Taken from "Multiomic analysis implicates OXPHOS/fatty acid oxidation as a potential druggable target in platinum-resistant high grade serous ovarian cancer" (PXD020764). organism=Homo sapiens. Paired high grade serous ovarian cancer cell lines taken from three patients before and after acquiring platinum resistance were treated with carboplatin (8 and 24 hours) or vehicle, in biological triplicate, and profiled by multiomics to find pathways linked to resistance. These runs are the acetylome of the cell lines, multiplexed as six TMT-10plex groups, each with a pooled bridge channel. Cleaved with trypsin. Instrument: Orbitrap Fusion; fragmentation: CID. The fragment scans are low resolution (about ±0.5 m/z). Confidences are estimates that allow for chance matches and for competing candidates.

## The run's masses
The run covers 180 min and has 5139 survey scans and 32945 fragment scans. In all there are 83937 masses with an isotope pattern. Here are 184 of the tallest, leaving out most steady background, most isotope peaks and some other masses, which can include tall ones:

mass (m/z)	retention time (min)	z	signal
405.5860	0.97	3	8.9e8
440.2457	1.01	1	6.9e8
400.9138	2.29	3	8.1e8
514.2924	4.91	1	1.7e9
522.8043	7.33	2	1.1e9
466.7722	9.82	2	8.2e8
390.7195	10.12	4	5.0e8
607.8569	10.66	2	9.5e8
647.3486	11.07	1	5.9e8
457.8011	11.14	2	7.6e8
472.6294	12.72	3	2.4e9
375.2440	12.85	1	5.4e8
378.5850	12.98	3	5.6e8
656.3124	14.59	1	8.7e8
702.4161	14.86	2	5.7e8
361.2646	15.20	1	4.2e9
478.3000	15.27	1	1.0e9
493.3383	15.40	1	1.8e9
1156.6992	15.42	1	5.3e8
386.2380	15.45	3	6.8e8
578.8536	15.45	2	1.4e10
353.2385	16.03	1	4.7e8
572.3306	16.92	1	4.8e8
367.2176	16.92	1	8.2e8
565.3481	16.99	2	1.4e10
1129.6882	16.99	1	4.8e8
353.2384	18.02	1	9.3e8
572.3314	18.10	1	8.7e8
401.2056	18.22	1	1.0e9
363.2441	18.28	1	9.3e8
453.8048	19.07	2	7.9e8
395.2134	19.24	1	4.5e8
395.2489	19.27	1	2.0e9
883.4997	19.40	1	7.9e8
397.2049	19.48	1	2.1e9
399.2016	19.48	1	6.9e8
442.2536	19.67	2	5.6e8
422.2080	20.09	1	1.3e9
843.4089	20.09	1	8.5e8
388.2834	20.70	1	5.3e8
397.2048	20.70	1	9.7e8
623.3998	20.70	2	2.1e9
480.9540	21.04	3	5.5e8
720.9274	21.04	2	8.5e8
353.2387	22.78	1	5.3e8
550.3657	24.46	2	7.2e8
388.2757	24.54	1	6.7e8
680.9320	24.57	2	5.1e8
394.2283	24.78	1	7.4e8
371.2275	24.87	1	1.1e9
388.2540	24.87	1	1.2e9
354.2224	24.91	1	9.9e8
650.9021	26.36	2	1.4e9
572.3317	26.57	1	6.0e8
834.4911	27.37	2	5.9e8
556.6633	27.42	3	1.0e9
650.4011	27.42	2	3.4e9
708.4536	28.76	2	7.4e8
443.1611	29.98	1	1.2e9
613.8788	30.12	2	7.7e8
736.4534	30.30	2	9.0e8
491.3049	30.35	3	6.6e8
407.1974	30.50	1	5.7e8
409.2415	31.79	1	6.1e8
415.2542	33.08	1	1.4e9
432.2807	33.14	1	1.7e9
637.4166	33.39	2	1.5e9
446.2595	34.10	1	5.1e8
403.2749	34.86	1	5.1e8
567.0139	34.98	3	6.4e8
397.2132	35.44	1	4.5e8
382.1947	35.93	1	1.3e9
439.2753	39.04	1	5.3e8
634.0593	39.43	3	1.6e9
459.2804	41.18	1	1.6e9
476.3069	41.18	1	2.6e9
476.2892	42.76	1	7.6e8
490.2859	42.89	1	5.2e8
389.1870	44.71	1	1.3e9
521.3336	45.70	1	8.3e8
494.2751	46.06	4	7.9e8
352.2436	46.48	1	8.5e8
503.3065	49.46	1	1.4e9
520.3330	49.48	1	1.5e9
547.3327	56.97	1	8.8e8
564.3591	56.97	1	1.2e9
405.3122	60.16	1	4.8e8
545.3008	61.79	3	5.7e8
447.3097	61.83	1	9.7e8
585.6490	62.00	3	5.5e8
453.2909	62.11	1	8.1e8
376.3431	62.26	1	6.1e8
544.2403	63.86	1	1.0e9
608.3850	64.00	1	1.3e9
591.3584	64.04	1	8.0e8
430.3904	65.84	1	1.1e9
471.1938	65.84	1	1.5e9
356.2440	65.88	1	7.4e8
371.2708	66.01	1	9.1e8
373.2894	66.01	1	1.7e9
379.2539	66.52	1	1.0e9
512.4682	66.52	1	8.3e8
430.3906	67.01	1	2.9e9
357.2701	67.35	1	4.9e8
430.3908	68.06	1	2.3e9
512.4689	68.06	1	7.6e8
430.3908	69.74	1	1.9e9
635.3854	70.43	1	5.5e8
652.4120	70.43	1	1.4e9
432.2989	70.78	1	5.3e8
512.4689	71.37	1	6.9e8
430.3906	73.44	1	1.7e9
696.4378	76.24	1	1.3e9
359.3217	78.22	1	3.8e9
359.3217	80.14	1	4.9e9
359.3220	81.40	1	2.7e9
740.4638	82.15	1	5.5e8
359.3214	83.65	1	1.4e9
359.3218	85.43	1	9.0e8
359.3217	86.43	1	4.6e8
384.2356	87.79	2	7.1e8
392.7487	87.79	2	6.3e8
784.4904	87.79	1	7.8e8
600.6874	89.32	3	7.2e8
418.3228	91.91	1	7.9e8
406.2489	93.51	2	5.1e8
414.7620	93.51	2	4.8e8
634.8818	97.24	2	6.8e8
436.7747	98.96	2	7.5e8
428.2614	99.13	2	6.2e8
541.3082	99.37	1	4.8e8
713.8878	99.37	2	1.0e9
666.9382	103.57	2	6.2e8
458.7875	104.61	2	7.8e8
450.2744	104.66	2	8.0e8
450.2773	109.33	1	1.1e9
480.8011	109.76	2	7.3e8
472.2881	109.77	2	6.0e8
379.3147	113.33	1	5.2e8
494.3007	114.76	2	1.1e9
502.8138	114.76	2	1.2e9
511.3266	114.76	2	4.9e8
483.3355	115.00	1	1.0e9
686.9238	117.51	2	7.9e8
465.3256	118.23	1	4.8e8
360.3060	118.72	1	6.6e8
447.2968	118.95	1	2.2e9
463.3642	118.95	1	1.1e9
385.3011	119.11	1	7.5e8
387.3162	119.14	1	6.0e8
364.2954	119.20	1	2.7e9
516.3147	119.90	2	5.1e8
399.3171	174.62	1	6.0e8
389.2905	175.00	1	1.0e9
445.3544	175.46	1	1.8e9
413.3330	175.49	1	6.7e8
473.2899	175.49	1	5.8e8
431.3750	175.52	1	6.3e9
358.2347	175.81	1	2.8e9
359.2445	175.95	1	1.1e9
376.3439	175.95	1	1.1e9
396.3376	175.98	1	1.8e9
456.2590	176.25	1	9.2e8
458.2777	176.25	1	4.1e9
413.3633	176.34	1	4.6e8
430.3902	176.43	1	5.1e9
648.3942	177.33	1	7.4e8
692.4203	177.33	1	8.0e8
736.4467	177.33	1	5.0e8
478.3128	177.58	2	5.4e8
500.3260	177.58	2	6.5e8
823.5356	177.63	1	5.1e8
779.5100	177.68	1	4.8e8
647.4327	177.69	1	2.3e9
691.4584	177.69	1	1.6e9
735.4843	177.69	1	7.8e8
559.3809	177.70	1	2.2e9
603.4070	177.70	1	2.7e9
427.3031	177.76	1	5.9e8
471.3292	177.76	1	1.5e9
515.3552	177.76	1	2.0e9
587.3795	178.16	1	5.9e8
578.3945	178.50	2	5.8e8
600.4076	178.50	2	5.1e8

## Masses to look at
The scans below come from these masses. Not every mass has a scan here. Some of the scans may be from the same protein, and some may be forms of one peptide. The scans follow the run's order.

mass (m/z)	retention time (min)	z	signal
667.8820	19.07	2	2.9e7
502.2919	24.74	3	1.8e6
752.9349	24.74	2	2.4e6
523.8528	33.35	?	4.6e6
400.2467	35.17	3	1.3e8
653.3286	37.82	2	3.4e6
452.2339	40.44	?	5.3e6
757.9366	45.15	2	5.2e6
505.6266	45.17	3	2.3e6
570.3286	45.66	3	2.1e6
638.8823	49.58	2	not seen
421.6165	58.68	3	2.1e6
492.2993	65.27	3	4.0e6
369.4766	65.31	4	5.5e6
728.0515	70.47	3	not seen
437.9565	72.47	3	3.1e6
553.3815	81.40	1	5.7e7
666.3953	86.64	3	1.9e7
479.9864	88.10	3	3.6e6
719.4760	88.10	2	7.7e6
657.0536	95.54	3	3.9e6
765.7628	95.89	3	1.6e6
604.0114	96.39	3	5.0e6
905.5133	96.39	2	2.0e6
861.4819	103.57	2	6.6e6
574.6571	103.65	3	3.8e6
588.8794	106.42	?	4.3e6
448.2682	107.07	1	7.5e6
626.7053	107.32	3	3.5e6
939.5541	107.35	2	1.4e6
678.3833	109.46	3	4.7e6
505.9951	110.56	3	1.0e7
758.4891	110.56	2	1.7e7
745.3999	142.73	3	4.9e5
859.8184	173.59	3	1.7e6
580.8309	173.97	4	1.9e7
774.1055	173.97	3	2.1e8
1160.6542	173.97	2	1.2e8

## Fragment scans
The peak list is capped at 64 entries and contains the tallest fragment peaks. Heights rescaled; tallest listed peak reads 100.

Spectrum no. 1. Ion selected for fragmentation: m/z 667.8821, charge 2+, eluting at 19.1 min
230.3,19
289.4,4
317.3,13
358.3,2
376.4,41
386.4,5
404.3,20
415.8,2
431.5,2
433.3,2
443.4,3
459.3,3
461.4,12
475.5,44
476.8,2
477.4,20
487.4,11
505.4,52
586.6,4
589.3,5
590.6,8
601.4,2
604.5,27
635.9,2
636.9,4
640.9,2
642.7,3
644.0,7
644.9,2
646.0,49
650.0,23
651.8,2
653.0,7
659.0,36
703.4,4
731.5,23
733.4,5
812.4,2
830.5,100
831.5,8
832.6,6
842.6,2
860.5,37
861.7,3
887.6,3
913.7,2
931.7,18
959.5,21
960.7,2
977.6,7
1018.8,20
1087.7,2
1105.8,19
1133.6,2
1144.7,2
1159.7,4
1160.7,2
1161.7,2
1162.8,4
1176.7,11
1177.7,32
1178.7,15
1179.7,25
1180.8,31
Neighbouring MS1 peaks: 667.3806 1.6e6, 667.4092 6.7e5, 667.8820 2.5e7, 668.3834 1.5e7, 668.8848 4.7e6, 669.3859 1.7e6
Call: [+229.1629]-SSTPEEVK[+229.1629] (prob. 99%)
Matched peaks: y1 at 376.4, y2 at 475.5, y3 at 604.5, y4 at 733.4, y5 at 830.5, y6 at 931.7, y7 at 1018.8, b1 at 317.3, b2 at 404.3, b3 at 505.4, b5 at 731.5, b6 at 860.5, b7 at 959.5, y3-H2O at 586.6, y6-H2O at 913.7, b2-H2O at 386.4, b3-H2O at 487.4, a1 at 289.4, a3 at 477.4, a5 at 703.4, p-H2O++ at 659.0, y5 isotope at 831.5

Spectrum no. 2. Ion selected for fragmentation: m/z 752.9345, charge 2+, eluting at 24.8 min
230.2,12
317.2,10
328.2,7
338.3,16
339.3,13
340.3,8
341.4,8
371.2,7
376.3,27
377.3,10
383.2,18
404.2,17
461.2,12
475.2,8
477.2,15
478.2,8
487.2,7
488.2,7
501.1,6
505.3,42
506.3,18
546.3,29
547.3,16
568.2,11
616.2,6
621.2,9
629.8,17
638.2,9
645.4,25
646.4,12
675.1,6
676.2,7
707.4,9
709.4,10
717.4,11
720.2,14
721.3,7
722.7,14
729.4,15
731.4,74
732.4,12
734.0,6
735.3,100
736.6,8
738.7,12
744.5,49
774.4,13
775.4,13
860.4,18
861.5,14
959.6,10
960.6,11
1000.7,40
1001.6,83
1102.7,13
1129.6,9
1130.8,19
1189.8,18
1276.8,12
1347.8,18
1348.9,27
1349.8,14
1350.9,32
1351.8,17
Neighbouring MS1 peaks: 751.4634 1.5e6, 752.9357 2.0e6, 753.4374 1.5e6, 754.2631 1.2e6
Relative to scan 1, this peptide measures about 170.10 Da heavier. The peaks in common include scan 1's b1, b2, b3, b5, b6, b7 and y1. Moved by the same mass: scan 1's y2 to 645.4 (y3 here), y3 to 774.4 (y4 here), y5 to 1000.7 (y6 here).
Call: [+229.1629]-SSTPEEVK[+42.0106]K[+229.1629] (prob. 99%)
Matched peaks: y1 at 376.3, y2 at 546.3, y3 at 645.4, y4 at 774.4, y6 at 1000.7, b1 at 317.2, b2 at 404.2, b3 at 505.3, b5 at 731.4, b6 at 860.4, b7 at 959.6, b8 at 1129.6, b3-H2O at 487.2, b3-NH3 at 488.2, a3 at 477.2, y1 isotope at 377.3, b3 isotope at 506.3, y3 isotope at 646.4, b5 isotope at 732.4

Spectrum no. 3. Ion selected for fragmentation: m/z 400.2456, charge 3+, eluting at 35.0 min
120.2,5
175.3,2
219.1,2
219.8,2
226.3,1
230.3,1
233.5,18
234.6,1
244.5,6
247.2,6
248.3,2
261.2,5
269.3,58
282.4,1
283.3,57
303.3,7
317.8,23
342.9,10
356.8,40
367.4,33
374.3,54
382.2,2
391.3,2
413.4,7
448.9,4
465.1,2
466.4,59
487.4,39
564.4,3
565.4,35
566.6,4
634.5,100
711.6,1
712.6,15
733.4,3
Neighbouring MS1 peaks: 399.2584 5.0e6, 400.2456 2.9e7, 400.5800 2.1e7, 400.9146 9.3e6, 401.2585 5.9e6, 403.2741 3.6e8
Call: [+229.1629]-HVVFIAQR (prob. 99%)
Matched peaks: y2 at 303.3, y3 at 374.3, y4 at 487.4, y4++ at 244.5, y5 at 634.5, y5++ at 317.8, y6 at 733.4, b2 at 466.4, b2++ at 233.5, b3 at 565.4, b3++ at 283.3, b4 at 712.6, b4++ at 356.8, b5++ at 413.4, b6++ at 448.9, y6++ or b1 at 367.4, imm F at 120.2

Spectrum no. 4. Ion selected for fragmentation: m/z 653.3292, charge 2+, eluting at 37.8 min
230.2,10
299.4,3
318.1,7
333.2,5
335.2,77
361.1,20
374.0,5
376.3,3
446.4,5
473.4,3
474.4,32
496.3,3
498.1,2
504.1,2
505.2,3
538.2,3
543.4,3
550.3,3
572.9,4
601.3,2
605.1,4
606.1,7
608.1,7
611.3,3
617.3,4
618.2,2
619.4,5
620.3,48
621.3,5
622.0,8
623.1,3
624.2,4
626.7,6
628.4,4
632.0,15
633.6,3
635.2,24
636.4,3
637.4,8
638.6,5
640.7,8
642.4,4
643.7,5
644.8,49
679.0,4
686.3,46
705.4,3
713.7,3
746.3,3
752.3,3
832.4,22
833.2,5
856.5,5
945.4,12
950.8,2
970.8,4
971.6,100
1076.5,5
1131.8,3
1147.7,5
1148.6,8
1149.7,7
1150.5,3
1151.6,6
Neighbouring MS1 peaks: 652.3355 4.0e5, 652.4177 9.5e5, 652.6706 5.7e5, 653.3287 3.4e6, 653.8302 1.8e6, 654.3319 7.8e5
Call: [+229.1629]-MLPDK[+42.0106]DC[+57.0215]R (prob. 98%)
Matched peaks: y2 at 335.2, y4 at 620.3, y6 at 832.4, y7 at 945.4, b1 at 361.1, b2 at 474.4, b4 at 686.3, b5 at 856.5, b6 at 971.6, y2-NH3 at 318.1, a1 at 333.2, a2 at 446.4, a3 at 543.4, y4 isotope at 621.3, y6 isotope at 833.2

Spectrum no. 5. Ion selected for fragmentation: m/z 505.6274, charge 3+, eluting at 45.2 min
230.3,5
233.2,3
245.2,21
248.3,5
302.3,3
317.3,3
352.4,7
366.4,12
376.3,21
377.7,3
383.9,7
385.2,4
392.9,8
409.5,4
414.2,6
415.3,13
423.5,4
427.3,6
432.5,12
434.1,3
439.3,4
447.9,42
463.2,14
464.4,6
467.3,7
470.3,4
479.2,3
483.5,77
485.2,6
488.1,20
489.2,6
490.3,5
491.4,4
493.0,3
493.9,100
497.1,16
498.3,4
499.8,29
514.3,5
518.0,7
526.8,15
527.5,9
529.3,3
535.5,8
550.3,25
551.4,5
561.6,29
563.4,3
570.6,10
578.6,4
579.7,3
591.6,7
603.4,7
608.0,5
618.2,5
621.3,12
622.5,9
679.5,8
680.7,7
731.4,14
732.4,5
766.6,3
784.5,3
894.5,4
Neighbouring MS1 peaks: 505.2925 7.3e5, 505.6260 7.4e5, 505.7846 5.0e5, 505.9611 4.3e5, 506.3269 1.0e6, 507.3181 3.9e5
Call: [+229.1629]-SK[+42.0106]MIYASSK[+229.1629] (prob. 99%)
Matched peaks: y1 at 376.3, y2 at 463.2, y3 at 550.3, y4 at 621.3, y5 at 784.5, y5++ at 392.9, b1 at 317.3, b3 at 618.2, b4 at 731.4, b4++ at 366.4, b5 at 894.5, b5++ at 447.9, b6++ at 483.5, b7++ at 526.8, b8++ at 570.6, p-H2O+++ at 499.8, y2 isotope at 464.4, y3 isotope at 551.4, b4 isotope at 732.4

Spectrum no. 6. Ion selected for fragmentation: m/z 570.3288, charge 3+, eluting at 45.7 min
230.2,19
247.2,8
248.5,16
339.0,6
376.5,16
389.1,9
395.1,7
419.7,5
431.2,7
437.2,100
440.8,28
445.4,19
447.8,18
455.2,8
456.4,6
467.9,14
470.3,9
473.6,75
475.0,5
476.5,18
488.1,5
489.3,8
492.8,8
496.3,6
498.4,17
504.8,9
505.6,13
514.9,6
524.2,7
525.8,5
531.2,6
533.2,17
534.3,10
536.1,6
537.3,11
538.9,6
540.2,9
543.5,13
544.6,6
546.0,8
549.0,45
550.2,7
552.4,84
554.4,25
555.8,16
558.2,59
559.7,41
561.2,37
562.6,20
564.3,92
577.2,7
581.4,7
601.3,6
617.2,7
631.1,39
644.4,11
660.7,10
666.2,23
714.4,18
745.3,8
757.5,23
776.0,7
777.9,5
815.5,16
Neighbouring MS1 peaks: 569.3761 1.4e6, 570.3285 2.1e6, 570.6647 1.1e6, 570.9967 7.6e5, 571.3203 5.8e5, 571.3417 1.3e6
Call: [+229.1629]-AVMLLHTHTITSR (prob. 95%)
Matched peaks: y6 at 714.4, y7 at 815.5, y9++ at 533.2, y11+++ at 437.2, b4 at 644.4, b5 at 757.5, b6++ at 447.8, b7++ at 498.4, p-H2O+++ at 564.3

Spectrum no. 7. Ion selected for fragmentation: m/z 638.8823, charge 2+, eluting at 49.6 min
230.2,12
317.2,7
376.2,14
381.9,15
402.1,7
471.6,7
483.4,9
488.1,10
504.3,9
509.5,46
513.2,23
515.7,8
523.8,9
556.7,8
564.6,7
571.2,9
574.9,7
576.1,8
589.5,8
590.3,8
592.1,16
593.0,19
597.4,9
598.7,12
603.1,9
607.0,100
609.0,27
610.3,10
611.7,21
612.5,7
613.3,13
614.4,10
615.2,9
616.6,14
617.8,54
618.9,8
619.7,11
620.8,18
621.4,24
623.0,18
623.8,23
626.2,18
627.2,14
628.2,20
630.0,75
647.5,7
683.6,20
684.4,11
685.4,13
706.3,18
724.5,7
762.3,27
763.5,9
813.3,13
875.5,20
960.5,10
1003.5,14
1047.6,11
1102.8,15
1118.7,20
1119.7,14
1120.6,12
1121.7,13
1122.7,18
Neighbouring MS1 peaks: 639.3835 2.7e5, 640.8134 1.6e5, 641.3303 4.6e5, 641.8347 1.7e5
Call: [+229.1629]-SFQK[+42.0106]IQVR (prob. 99%)
Matched peaks: y3 at 402.1, y5 at 685.4, y6 at 813.3, y7 at 960.5, b1 at 317.2, b4 at 762.3, b5 at 875.5, b6 at 1003.5, b7 at 1102.8, p-H2O++ at 630.0, b4 isotope at 763.5

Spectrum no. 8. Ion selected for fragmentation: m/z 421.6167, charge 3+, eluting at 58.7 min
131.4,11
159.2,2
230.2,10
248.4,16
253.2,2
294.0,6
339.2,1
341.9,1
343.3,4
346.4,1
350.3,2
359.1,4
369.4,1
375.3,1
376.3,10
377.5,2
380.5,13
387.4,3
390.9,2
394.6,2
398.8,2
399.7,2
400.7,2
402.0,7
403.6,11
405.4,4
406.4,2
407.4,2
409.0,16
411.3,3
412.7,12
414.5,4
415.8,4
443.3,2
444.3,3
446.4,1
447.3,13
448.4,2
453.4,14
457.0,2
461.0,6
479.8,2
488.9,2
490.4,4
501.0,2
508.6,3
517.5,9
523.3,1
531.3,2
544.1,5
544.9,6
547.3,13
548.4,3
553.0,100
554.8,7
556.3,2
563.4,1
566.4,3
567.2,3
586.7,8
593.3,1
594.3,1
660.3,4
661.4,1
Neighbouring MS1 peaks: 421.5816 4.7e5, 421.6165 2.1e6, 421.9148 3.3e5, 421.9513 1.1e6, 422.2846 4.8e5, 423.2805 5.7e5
Call: [+229.1629]-LFGIRAK[+229.1629] (prob. 98%)
Matched peaks: y1 at 376.3, y2 at 447.3, y5++ at 387.4, b1 at 343.3, b2 at 490.4, b3 at 547.3, b5++ at 409.0, b6++ at 444.3, y2 isotope at 448.4, b3 isotope at 548.4

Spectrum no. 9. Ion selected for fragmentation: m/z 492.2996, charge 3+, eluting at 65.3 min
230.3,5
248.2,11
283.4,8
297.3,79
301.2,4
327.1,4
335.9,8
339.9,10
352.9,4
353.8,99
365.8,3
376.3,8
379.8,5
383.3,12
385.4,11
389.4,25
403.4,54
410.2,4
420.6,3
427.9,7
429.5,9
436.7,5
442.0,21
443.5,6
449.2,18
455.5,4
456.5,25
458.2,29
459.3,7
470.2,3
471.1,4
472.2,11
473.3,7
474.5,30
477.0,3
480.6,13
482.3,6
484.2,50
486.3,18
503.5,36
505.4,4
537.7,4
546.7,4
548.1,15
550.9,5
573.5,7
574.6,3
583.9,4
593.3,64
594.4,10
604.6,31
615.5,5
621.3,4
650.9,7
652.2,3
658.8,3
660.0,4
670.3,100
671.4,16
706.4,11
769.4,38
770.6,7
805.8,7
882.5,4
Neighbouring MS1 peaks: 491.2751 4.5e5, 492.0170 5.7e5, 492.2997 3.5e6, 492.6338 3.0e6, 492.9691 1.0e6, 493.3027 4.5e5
Call: [+229.1629]-LLHLVWTHAR (prob. 99%)
Matched peaks: y3 at 383.3, y4 at 484.2, y5 at 670.3, y5++ at 335.9, y6 at 769.4, y6++ at 385.4, y7 at 882.5, y7++ at 442.0, b2 at 456.5, b3 at 593.3, b3++ at 297.3, b4 at 706.4, b4++ at 353.8, b5++ at 403.4, b8++ at 615.5, b9++ at 650.9, y6-H2O++ at 376.3, p-H2O+++ at 486.3, b3 isotope at 594.4, y5 isotope at 671.4, y6 isotope at 770.6

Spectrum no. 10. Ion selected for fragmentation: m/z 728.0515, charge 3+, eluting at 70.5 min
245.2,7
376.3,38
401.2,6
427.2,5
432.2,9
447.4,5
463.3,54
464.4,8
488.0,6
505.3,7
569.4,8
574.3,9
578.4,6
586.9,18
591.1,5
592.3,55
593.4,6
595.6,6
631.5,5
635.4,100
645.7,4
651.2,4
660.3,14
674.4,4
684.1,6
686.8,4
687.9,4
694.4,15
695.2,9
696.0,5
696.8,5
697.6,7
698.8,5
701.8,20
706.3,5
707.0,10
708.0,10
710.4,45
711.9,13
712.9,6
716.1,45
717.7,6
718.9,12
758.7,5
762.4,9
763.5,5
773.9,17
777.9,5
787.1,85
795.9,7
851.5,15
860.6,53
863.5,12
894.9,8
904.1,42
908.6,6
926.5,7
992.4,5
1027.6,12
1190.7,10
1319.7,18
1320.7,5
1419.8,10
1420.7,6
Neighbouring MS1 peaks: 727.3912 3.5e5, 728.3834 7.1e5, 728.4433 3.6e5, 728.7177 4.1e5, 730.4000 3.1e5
Call: [+229.1629]-YALYDATYETK[+42.0106]ESK[+229.1629] (prob. 99%)
Matched peaks: y1 at 376.3, y2 at 463.3, y3 at 592.3, y4 at 762.4, y5 at 863.5, y5++ at 432.2, y7++ at 578.4, b6 at 926.5, b7 at 1027.6, b8 at 1190.7, b9 at 1319.7, b9++ at 660.3, b10 at 1420.7, b11++ at 795.9, b12++ at 860.6, b13++ at 904.1, y7-H2O++ at 569.4, b7-H2O++ at 505.3, b8-H2O++ at 586.9, b10-H2O++ at 701.8, b11-H2O++ at 787.1, b13-H2O++ at 894.9, y2 isotope at 464.4, y3 isotope at 593.4, y4 isotope at 763.5, b9 isotope at 1320.7

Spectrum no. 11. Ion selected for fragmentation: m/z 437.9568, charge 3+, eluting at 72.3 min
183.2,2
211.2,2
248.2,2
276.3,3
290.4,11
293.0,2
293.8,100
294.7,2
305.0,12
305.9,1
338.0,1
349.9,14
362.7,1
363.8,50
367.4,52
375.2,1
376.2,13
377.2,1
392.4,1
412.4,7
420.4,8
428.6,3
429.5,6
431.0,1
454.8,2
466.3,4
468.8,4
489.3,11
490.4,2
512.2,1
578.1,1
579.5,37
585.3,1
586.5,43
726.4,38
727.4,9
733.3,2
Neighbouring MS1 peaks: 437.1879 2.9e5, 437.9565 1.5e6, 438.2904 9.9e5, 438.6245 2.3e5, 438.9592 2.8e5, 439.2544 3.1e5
Call: [+229.1629]-HVLFPLK[+229.1629] (prob. 99%)
Matched peaks: y1 at 376.2, y2 at 489.3, y3 at 586.5, y3++ at 293.8, y4 at 733.3, b2 at 466.3, b3 at 579.5, b3++ at 290.4, b4 at 726.4, b4++ at 363.8, b5++ at 412.4, b6++ at 468.8, y4++ or b1 at 367.4, y1 isotope at 377.2, y2 isotope at 490.4, b4 isotope at 727.4

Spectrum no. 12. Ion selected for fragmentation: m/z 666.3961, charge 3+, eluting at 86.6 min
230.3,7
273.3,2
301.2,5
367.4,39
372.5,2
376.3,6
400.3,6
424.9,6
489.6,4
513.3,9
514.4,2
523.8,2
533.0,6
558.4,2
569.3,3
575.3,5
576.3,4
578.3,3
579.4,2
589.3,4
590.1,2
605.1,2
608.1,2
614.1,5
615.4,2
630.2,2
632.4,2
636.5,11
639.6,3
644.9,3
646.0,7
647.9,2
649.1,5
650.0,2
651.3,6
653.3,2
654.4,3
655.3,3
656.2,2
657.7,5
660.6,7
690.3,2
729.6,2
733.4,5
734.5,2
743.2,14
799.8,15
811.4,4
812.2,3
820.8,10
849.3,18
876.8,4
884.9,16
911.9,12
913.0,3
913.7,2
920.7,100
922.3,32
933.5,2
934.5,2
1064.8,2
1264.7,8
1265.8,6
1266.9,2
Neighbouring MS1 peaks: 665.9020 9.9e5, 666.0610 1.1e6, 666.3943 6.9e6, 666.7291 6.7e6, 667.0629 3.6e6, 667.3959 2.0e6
Call: [+229.1629]-AVLFC[+57.0215]LSEDK[+229.1629]K[+229.1629] (prob. 99%)
Matched peaks: y1 at 376.3, y2++ at 367.4, y3++ at 424.9, y6++ at 589.3, y8++ at 743.2, y9++ at 799.8, y10++ at 849.3, b1 at 301.2, b2 at 400.3, b3 at 513.3, b6 at 933.5, b8++ at 575.3, b9 at 1264.7, a1 at 273.3, b3 isotope at 514.4, b9 isotope at 1265.8

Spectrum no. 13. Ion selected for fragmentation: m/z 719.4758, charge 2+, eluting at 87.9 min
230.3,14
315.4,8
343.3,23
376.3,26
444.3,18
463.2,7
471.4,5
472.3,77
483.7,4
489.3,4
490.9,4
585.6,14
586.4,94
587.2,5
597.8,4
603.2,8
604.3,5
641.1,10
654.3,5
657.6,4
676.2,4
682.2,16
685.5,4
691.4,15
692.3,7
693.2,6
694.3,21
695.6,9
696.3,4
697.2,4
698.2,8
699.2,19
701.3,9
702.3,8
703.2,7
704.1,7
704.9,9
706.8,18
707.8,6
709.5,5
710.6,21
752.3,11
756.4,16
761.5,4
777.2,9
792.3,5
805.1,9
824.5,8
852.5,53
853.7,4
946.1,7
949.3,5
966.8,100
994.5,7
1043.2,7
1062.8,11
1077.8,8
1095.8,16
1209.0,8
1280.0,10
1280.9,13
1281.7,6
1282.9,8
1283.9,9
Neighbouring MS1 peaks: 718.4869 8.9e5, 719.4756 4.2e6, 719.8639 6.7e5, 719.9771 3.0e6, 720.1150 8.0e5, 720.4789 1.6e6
Call: [+229.1629]-LEPLK[+42.0106]PLK[+229.1629] (prob. 99%)
Matched peaks: y1 at 376.3, y2 at 489.3, y3 at 586.4, y4 at 756.4, y6 at 966.8, y7 at 1095.8, b1 at 343.3, b2 at 472.3, b4 at 682.2, b5 at 852.5, b7 at 1062.8, y2-H2O at 471.4, y7-H2O at 1077.8, a1 at 315.4, a2 at 444.3, p-H2O++ at 710.6, y3 isotope at 587.2, b5 isotope at 853.7

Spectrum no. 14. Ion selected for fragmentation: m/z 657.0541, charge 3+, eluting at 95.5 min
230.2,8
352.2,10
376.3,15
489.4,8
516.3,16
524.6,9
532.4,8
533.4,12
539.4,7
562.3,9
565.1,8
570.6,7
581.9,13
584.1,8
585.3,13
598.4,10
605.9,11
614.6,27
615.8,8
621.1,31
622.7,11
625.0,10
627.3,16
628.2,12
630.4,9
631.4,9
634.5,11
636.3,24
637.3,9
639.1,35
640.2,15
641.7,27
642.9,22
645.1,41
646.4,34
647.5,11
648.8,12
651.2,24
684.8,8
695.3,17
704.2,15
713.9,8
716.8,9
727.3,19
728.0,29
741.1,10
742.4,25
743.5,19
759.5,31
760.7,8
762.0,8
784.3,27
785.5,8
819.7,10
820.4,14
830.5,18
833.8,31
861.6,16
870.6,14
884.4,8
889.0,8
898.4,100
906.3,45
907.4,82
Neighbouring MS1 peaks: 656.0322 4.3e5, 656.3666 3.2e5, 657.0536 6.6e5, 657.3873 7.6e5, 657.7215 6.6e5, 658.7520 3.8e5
Call: [+229.1629]-TAMLLALQRPELVER (prob. 99%)
Matched peaks: y4 at 516.3, y6 at 742.4, y9++ at 570.6, y14++ at 820.4, b4 at 646.4, b5 at 759.5, b6 at 830.5, b9++ at 614.6, b13++ at 833.8, b12++ or y13++ at 784.3, y7 or b14++ at 898.4, p-H2O+++ at 651.2, b4 isotope at 647.5

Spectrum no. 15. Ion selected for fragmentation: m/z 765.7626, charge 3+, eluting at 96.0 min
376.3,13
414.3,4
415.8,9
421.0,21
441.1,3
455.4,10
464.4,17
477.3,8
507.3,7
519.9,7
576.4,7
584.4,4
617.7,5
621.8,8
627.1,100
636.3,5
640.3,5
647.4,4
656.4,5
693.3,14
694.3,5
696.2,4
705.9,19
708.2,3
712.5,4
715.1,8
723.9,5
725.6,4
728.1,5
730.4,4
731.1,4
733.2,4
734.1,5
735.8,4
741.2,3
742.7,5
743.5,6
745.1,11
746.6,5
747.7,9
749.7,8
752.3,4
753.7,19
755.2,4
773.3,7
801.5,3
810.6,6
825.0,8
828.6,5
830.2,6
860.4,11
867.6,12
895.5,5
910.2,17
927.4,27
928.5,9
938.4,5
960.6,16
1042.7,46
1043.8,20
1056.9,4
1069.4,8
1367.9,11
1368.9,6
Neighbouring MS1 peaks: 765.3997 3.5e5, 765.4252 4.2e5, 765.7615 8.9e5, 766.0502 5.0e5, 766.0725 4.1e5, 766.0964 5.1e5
Call: [+229.1629]-ALK[+42.0106]MIVDPVEPHGEMK[+229.1629] via the M+1 peak (prob. 99%)
Matched peaks: y1 at 376.3, y2 at 507.3, y3 at 636.3, y4 at 693.3, y5++ at 415.8, y6 at 927.4, y9++ at 627.1, y11++ at 734.1, b2 at 414.3, b3 at 584.4, b5 at 828.6, b7 at 1042.7, b12++ at 801.5, b5-H2O at 810.6, b6-H2O++ or y6-H2O++ at 455.4, b6++ or y6++ at 464.4, b10 or y10 at 1367.9, y4 isotope at 694.3, y6 isotope at 928.5, b7 isotope at 1043.8

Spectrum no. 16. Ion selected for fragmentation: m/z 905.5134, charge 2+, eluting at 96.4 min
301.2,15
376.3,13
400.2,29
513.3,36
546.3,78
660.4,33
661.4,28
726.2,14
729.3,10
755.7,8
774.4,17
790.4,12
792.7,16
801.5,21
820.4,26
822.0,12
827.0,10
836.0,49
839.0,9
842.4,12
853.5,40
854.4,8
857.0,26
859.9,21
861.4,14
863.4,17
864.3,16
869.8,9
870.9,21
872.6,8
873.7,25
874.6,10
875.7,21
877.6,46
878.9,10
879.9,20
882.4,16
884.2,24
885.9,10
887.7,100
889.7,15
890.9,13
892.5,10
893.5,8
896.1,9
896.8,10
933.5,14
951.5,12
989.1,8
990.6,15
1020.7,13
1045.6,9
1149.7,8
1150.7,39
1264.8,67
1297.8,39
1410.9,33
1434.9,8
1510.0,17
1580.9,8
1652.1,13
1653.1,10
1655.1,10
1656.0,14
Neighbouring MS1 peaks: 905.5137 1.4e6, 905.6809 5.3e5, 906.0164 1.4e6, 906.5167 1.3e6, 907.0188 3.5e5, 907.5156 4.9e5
Compared with scan 12, the neutral mass is about 187.15 Da lighter. Shared peaks include that scan's b1, b2, b3, b6, b9 and y1. Moved by the same mass, divided by the ion's charge: scan 12's y10++ to 755.7.
Call: [+229.1629]-AVLFC[+57.0215]LSEDK[+42.0106]K[+229.1629] (prob. 99%)
Matched peaks: y1 at 376.3, y2 at 546.3, y4 at 790.4, y5 at 877.6, y6 at 990.6, y7 at 1150.7, y8 at 1297.8, y9 at 1410.9, y10 at 1510.0, y10++ at 755.7, b1 at 301.2, b2 at 400.2, b3 at 513.3, b4 at 660.4, b5 at 820.4, b6 at 933.5, b7 at 1020.7, b8 at 1149.7, b9 at 1264.8, b10 at 1434.9, p-H2O++ at 896.8

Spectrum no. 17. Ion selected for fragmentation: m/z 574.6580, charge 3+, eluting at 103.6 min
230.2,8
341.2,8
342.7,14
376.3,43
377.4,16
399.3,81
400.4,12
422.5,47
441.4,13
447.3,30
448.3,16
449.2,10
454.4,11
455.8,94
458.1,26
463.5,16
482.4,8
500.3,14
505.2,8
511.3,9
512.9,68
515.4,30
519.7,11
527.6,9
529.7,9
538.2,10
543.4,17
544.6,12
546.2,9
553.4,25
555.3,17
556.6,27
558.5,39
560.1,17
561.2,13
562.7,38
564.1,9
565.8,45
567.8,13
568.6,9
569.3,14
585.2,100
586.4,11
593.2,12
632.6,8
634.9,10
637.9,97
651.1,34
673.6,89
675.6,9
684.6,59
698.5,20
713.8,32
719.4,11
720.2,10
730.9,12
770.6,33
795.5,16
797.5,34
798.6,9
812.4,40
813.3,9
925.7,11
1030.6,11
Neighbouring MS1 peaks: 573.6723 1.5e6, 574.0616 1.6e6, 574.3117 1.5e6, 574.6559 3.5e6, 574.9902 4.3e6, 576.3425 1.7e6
Call: [+229.1629]-QAAAIILNIYC[+57.0215]SR (prob. 99%)
Matched peaks: y3 at 422.5, y4 at 585.2, y5 at 698.5, y6 at 812.4, y7 at 925.7, y7++ at 463.5, y8++ at 519.7, b3 at 500.3, b5 at 684.6, b6 at 797.5, b6++ at 399.3, b7++ at 455.8, b8++ at 512.9, b10++ at 651.1, b11++ at 730.9, b3-H2O at 482.4, b4-H2O at 553.4, a4 at 543.4, b6 isotope at 798.6, y6 isotope at 813.3

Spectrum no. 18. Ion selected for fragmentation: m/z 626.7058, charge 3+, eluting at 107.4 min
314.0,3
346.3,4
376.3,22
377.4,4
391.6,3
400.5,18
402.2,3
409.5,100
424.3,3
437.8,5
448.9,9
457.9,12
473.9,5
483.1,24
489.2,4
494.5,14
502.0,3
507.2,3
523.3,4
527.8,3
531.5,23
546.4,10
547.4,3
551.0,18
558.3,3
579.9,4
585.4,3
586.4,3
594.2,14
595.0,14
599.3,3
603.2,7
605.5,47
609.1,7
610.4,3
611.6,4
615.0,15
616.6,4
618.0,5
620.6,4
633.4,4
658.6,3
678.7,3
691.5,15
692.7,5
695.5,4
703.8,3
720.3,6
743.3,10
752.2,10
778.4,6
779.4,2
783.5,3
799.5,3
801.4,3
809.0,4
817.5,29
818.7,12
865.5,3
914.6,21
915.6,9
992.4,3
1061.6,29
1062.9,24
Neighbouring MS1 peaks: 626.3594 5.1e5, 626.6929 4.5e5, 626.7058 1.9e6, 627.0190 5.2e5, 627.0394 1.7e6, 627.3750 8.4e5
Call: [+229.1629]-LLEDTLFPSSK[+42.0106]K[+229.1629] (prob. 99%)
Matched peaks: y1 at 376.3, y2 at 546.4, y3 at 633.4, y5 at 817.5, y5++ at 409.5, y6++ at 483.1, b3 at 585.4, b5 at 801.4, b6 at 914.6, b6++ at 457.9, b7 at 1061.6, b7++ at 531.5, b8++ at 579.9, b11++ at 752.2, y5-H2O at 799.5, b5-H2O at 783.5, b6-H2O++ at 448.9, y1 isotope at 377.4, y2 isotope at 547.4, y5 isotope at 818.7, b6 isotope at 915.6

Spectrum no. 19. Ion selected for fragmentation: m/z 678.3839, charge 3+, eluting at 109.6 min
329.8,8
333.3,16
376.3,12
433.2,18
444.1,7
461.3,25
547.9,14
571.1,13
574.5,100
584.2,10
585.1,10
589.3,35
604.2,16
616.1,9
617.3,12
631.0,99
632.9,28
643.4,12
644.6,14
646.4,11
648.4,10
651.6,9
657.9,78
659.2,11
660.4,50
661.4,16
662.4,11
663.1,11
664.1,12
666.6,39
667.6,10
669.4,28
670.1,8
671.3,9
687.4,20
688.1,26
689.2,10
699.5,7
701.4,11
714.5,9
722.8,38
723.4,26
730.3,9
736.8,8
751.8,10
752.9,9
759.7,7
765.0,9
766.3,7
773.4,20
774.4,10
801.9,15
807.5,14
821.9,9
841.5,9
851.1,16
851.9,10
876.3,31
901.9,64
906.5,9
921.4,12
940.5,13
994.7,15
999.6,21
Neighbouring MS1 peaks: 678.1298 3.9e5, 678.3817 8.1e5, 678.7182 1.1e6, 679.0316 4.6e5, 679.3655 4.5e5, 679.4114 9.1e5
Call: [+229.1629]-TNFNSIAK[+42.0106]ILAQQTGR (prob. 99%)
Matched peaks: y3 at 333.3, y4 at 461.3, y5 at 589.3, y6 at 660.4, y7 at 773.4, b6 at 906.5, b8++ at 574.5, b9++ at 631.0, b10++ at 687.4, b11++ at 722.8, b13++ at 851.1, b14++ at 901.9, y6-NH3 at 643.4, y6 isotope at 661.4, y7 isotope at 774.4

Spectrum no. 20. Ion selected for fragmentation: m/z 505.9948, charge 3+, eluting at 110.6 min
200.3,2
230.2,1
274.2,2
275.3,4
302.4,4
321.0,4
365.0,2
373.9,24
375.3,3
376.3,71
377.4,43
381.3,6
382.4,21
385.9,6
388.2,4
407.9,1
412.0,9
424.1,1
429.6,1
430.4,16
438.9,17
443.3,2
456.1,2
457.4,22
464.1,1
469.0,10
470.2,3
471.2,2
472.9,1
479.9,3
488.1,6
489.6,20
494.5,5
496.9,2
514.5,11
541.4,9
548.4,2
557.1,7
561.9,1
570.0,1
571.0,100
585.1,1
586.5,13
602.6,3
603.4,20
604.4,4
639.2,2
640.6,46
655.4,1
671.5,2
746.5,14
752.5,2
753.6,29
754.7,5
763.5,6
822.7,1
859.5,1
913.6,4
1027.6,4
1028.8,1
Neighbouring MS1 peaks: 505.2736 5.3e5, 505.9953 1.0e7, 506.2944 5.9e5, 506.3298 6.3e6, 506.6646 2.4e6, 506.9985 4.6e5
Call: [+229.1629]-LVVVLC[+57.0215]NLK[+229.1629] (prob. 99%)
Matched peaks: y1 at 376.3, y2 at 489.6, y3 at 603.4, y3++ at 302.4, y4 at 763.5, y4++ at 382.4, y5++ at 438.9, b3 at 541.4, b4 at 640.6, b4++ at 321.0, b5 at 753.6, b6 at 913.6, b6++ at 457.4, b7 at 1027.6, b7++ at 514.5, b8++ at 571.0, y3-NH3 at 586.5, y4-NH3 at 746.5, y3 isotope at 604.4, b5 isotope at 754.7, b7 isotope at 1028.8

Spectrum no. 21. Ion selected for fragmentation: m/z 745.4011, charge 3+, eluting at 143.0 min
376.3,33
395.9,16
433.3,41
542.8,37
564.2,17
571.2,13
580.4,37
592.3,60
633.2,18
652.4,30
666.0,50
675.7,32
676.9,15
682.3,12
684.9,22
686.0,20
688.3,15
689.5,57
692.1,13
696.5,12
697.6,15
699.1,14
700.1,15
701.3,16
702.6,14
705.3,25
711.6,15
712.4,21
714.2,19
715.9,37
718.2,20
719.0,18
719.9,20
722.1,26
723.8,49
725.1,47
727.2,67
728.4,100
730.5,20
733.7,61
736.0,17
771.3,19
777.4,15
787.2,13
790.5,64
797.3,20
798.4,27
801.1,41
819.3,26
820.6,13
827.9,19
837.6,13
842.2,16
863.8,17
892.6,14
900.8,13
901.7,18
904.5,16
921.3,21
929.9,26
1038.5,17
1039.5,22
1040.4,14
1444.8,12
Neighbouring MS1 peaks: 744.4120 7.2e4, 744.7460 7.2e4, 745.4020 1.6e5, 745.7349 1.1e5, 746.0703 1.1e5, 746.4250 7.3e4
Call: [+229.1629]-ESGMSSLYVFNPIFGK[+229.1629] (prob. 99%)
Matched peaks: y1 at 376.3, y2 at 433.3, y3 at 580.4, y5 at 790.5, y6 at 904.5, y12++ at 801.1, b8++ at 542.8, b9++ at 592.3, b10++ at 666.0, b11 at 1444.8, b12++ at 771.3, b13++ at 827.9, b14++ at 901.7, b14-H2O++ at 892.6, y10++ or b11-H2O++ at 714.2

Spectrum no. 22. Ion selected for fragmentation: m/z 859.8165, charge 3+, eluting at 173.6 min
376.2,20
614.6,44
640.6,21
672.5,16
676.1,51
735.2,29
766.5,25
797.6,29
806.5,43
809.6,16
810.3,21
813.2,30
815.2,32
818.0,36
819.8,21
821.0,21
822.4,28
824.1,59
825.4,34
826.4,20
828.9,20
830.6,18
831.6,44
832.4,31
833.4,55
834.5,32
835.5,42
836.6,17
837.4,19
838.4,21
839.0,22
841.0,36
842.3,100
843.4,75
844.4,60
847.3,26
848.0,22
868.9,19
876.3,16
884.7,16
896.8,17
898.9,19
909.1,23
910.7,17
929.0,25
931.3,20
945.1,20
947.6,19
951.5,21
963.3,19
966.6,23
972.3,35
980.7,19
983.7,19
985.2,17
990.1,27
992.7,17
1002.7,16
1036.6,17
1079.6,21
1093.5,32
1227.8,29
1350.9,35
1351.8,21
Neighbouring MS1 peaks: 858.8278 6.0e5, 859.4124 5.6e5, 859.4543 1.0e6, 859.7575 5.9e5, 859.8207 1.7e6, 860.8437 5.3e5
Call: [+229.1629]-EDLVFIFWAPESAPLK[+42.0106]SK[+229.1629] (prob. 90%)
Matched peaks: y1 at 376.2, y9 at 1227.8, y9++ at 614.6, b5 at 833.4, b7 at 1093.5, b9 at 1350.9, b9++ at 676.1, b5 isotope at 834.5, b9 isotope at 1351.8

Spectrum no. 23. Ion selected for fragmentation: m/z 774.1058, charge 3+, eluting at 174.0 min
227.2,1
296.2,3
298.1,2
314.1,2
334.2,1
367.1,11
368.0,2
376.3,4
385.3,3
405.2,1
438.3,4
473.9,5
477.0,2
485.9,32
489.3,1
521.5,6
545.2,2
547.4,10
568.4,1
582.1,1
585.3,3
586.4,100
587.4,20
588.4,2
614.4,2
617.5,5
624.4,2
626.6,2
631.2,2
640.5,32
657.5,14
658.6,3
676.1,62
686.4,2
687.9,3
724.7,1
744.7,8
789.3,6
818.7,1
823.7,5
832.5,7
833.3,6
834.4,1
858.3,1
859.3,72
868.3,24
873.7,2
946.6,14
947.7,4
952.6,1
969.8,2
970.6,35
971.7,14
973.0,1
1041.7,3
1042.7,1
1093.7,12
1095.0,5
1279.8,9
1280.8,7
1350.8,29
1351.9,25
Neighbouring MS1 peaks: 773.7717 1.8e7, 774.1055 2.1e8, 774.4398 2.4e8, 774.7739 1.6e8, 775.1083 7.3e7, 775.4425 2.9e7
Compared with scan 22, the neutral mass is about 257.13 Da lighter. The peaks in common include scan 22's b7, b9, b9++ and y1. Shifted by that mass, divided by the ion's charge: that scan's y9 to 970.6 (y7 here), y9++ to 485.9 (y7++ here).
Call: [+229.1629]-EDLVFIFWAPESAPLK[+229.1629] (prob. 99%)
Matched peaks: y1 at 376.3, y3 at 586.4, y4 at 657.5, y7 at 970.6, y7++ at 485.9, y8 at 1041.7, y8++ at 521.5, y9++ at 614.4, y10++ at 687.9, b6 at 946.6, b7 at 1093.7, b7++ at 547.4, b8 at 1279.8, b8++ at 640.5, b9 at 1350.8, b9++ at 676.1, b11++ at 789.3, b12++ at 832.5, b13++ at 868.3, b12-H2O++ at 823.7, y4 isotope at 658.6, b6 isotope at 947.7, y7 isotope at 971.7, y8 isotope at 1042.7, b8 isotope at 1280.8, b9 isotope at 1351.9

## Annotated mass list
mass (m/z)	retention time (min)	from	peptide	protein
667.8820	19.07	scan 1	[+229.1629]-SSTPEEVK[+229.1629]	CFL1
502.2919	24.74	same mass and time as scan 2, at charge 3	[+229.1629]-SSTPEEVK[+42.0106]K[+229.1629]	CFL1
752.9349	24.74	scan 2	[+229.1629]-SSTPEEVK[+42.0106]K[+229.1629]	CFL1
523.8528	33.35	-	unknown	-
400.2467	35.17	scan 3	[+229.1629]-HVVFIAQR	RPS7
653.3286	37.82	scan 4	[+229.1629]-MLPDK[+42.0106]DC[+57.0215]R	CFL1
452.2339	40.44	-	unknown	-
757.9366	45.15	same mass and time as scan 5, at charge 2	[+229.1629]-SK[+42.0106]MIYASSK[+229.1629]	CFL1 (or a close relative)
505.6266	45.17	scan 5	[+229.1629]-SK[+42.0106]MIYASSK[+229.1629]	CFL1 (or a close relative)
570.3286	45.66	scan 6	[+229.1629]-AVMLLHTHTITSR	GCN1
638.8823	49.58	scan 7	[+229.1629]-SFQK[+42.0106]IQVR	RPS7
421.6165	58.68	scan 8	[+229.1629]-LFGIRAK[+229.1629]	RPL13
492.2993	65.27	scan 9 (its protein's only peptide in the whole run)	[+229.1629]-LLHLVWTHAR	USP22 (rests on one peptide)
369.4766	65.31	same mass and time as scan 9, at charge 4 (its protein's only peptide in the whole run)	[+229.1629]-LLHLVWTHAR	USP22 (rests on one peptide)
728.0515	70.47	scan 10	[+229.1629]-YALYDATYETK[+42.0106]ESK[+229.1629]	CFL1 (or a close relative)
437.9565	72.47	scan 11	[+229.1629]-HVLFPLK[+229.1629]	YARS1
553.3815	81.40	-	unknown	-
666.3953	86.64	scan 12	[+229.1629]-AVLFC[+57.0215]LSEDK[+229.1629]K[+229.1629]	CFL1
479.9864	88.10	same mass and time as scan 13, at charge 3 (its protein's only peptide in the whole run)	[+229.1629]-LEPLK[+42.0106]PLK[+229.1629]	PRR12 (rests on one peptide)
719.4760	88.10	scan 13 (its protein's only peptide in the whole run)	[+229.1629]-LEPLK[+42.0106]PLK[+229.1629]	PRR12 (rests on one peptide)
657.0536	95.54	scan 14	[+229.1629]-TAMLLALQRPELVER	ABHD11
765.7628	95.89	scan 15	[+229.1629]-ALK[+42.0106]MIVDPVEPHGEMK[+229.1629] via the M+1 peak	TRIM28
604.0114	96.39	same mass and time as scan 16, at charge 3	[+229.1629]-AVLFC[+57.0215]LSEDK[+42.0106]K[+229.1629]	CFL1
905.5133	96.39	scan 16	[+229.1629]-AVLFC[+57.0215]LSEDK[+42.0106]K[+229.1629]	CFL1
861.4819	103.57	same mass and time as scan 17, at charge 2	[+229.1629]-QAAAIILNIYC[+57.0215]SR	GCN1
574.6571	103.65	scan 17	[+229.1629]-QAAAIILNIYC[+57.0215]SR	GCN1
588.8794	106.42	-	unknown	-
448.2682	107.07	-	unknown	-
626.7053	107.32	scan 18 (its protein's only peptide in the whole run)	[+229.1629]-LLEDTLFPSSK[+42.0106]K[+229.1629]	CHAMP1 (rests on one peptide)
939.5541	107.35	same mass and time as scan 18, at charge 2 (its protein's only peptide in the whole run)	[+229.1629]-LLEDTLFPSSK[+42.0106]K[+229.1629]	CHAMP1 (rests on one peptide)
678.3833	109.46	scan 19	[+229.1629]-TNFNSIAK[+42.0106]ILAQQTGR	ABHD11
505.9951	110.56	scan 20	[+229.1629]-LVVVLC[+57.0215]NLK[+229.1629]	YARS1
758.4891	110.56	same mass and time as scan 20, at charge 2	[+229.1629]-LVVVLC[+57.0215]NLK[+229.1629]	YARS1
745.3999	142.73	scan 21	[+229.1629]-ESGMSSLYVFNPIFGK[+229.1629]	EMC1
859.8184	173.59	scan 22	[+229.1629]-EDLVFIFWAPESAPLK[+42.0106]SK[+229.1629]	CFL1 (or a close relative)
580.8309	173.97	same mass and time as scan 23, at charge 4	[+229.1629]-EDLVFIFWAPESAPLK[+229.1629]	CFL1 (or a close relative)
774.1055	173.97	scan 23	[+229.1629]-EDLVFIFWAPESAPLK[+229.1629]	CFL1 (or a close relative)
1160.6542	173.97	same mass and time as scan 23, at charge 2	[+229.1629]-EDLVFIFWAPESAPLK[+229.1629]	CFL1 (or a close relative)

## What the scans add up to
- Scans 1, 2, 4, 5, 10, 12, 16, 22 and 23: 8 peptides of Cofilin-1 (CFL1, P23528). These scans cover residues 23-31, 35-45, 74-95 and 97-121 of its 166 residues. 4 of the peptides could also come from a close relative.
- Scans 3 and 7: 2 peptides of Small ribosomal subunit protein eS7 (RPS7, P62081). These scans cover residues 71-78 and 91-98 of its 194 residues.
- Scans 6 and 17: 2 peptides of Stalled ribosome sensor GCN1 (GCN1, Q92616). These scans cover residues 950-962 and 2169-2181 of its 2671 residues.
- Scans 11 and 20: 2 peptides of Tyrosine--tRNA ligase, cytoplasmic (YARS1, P54577). These scans cover residues 266-272 and 419-427 of its 528 residues.
- Scans 14 and 19: 2 peptides of sn-1-specific diacylglycerol lipase ABHD11 (ABHD11, Q8NFV4). These scans cover residues 71-86 and 137-151 of its 306 residues.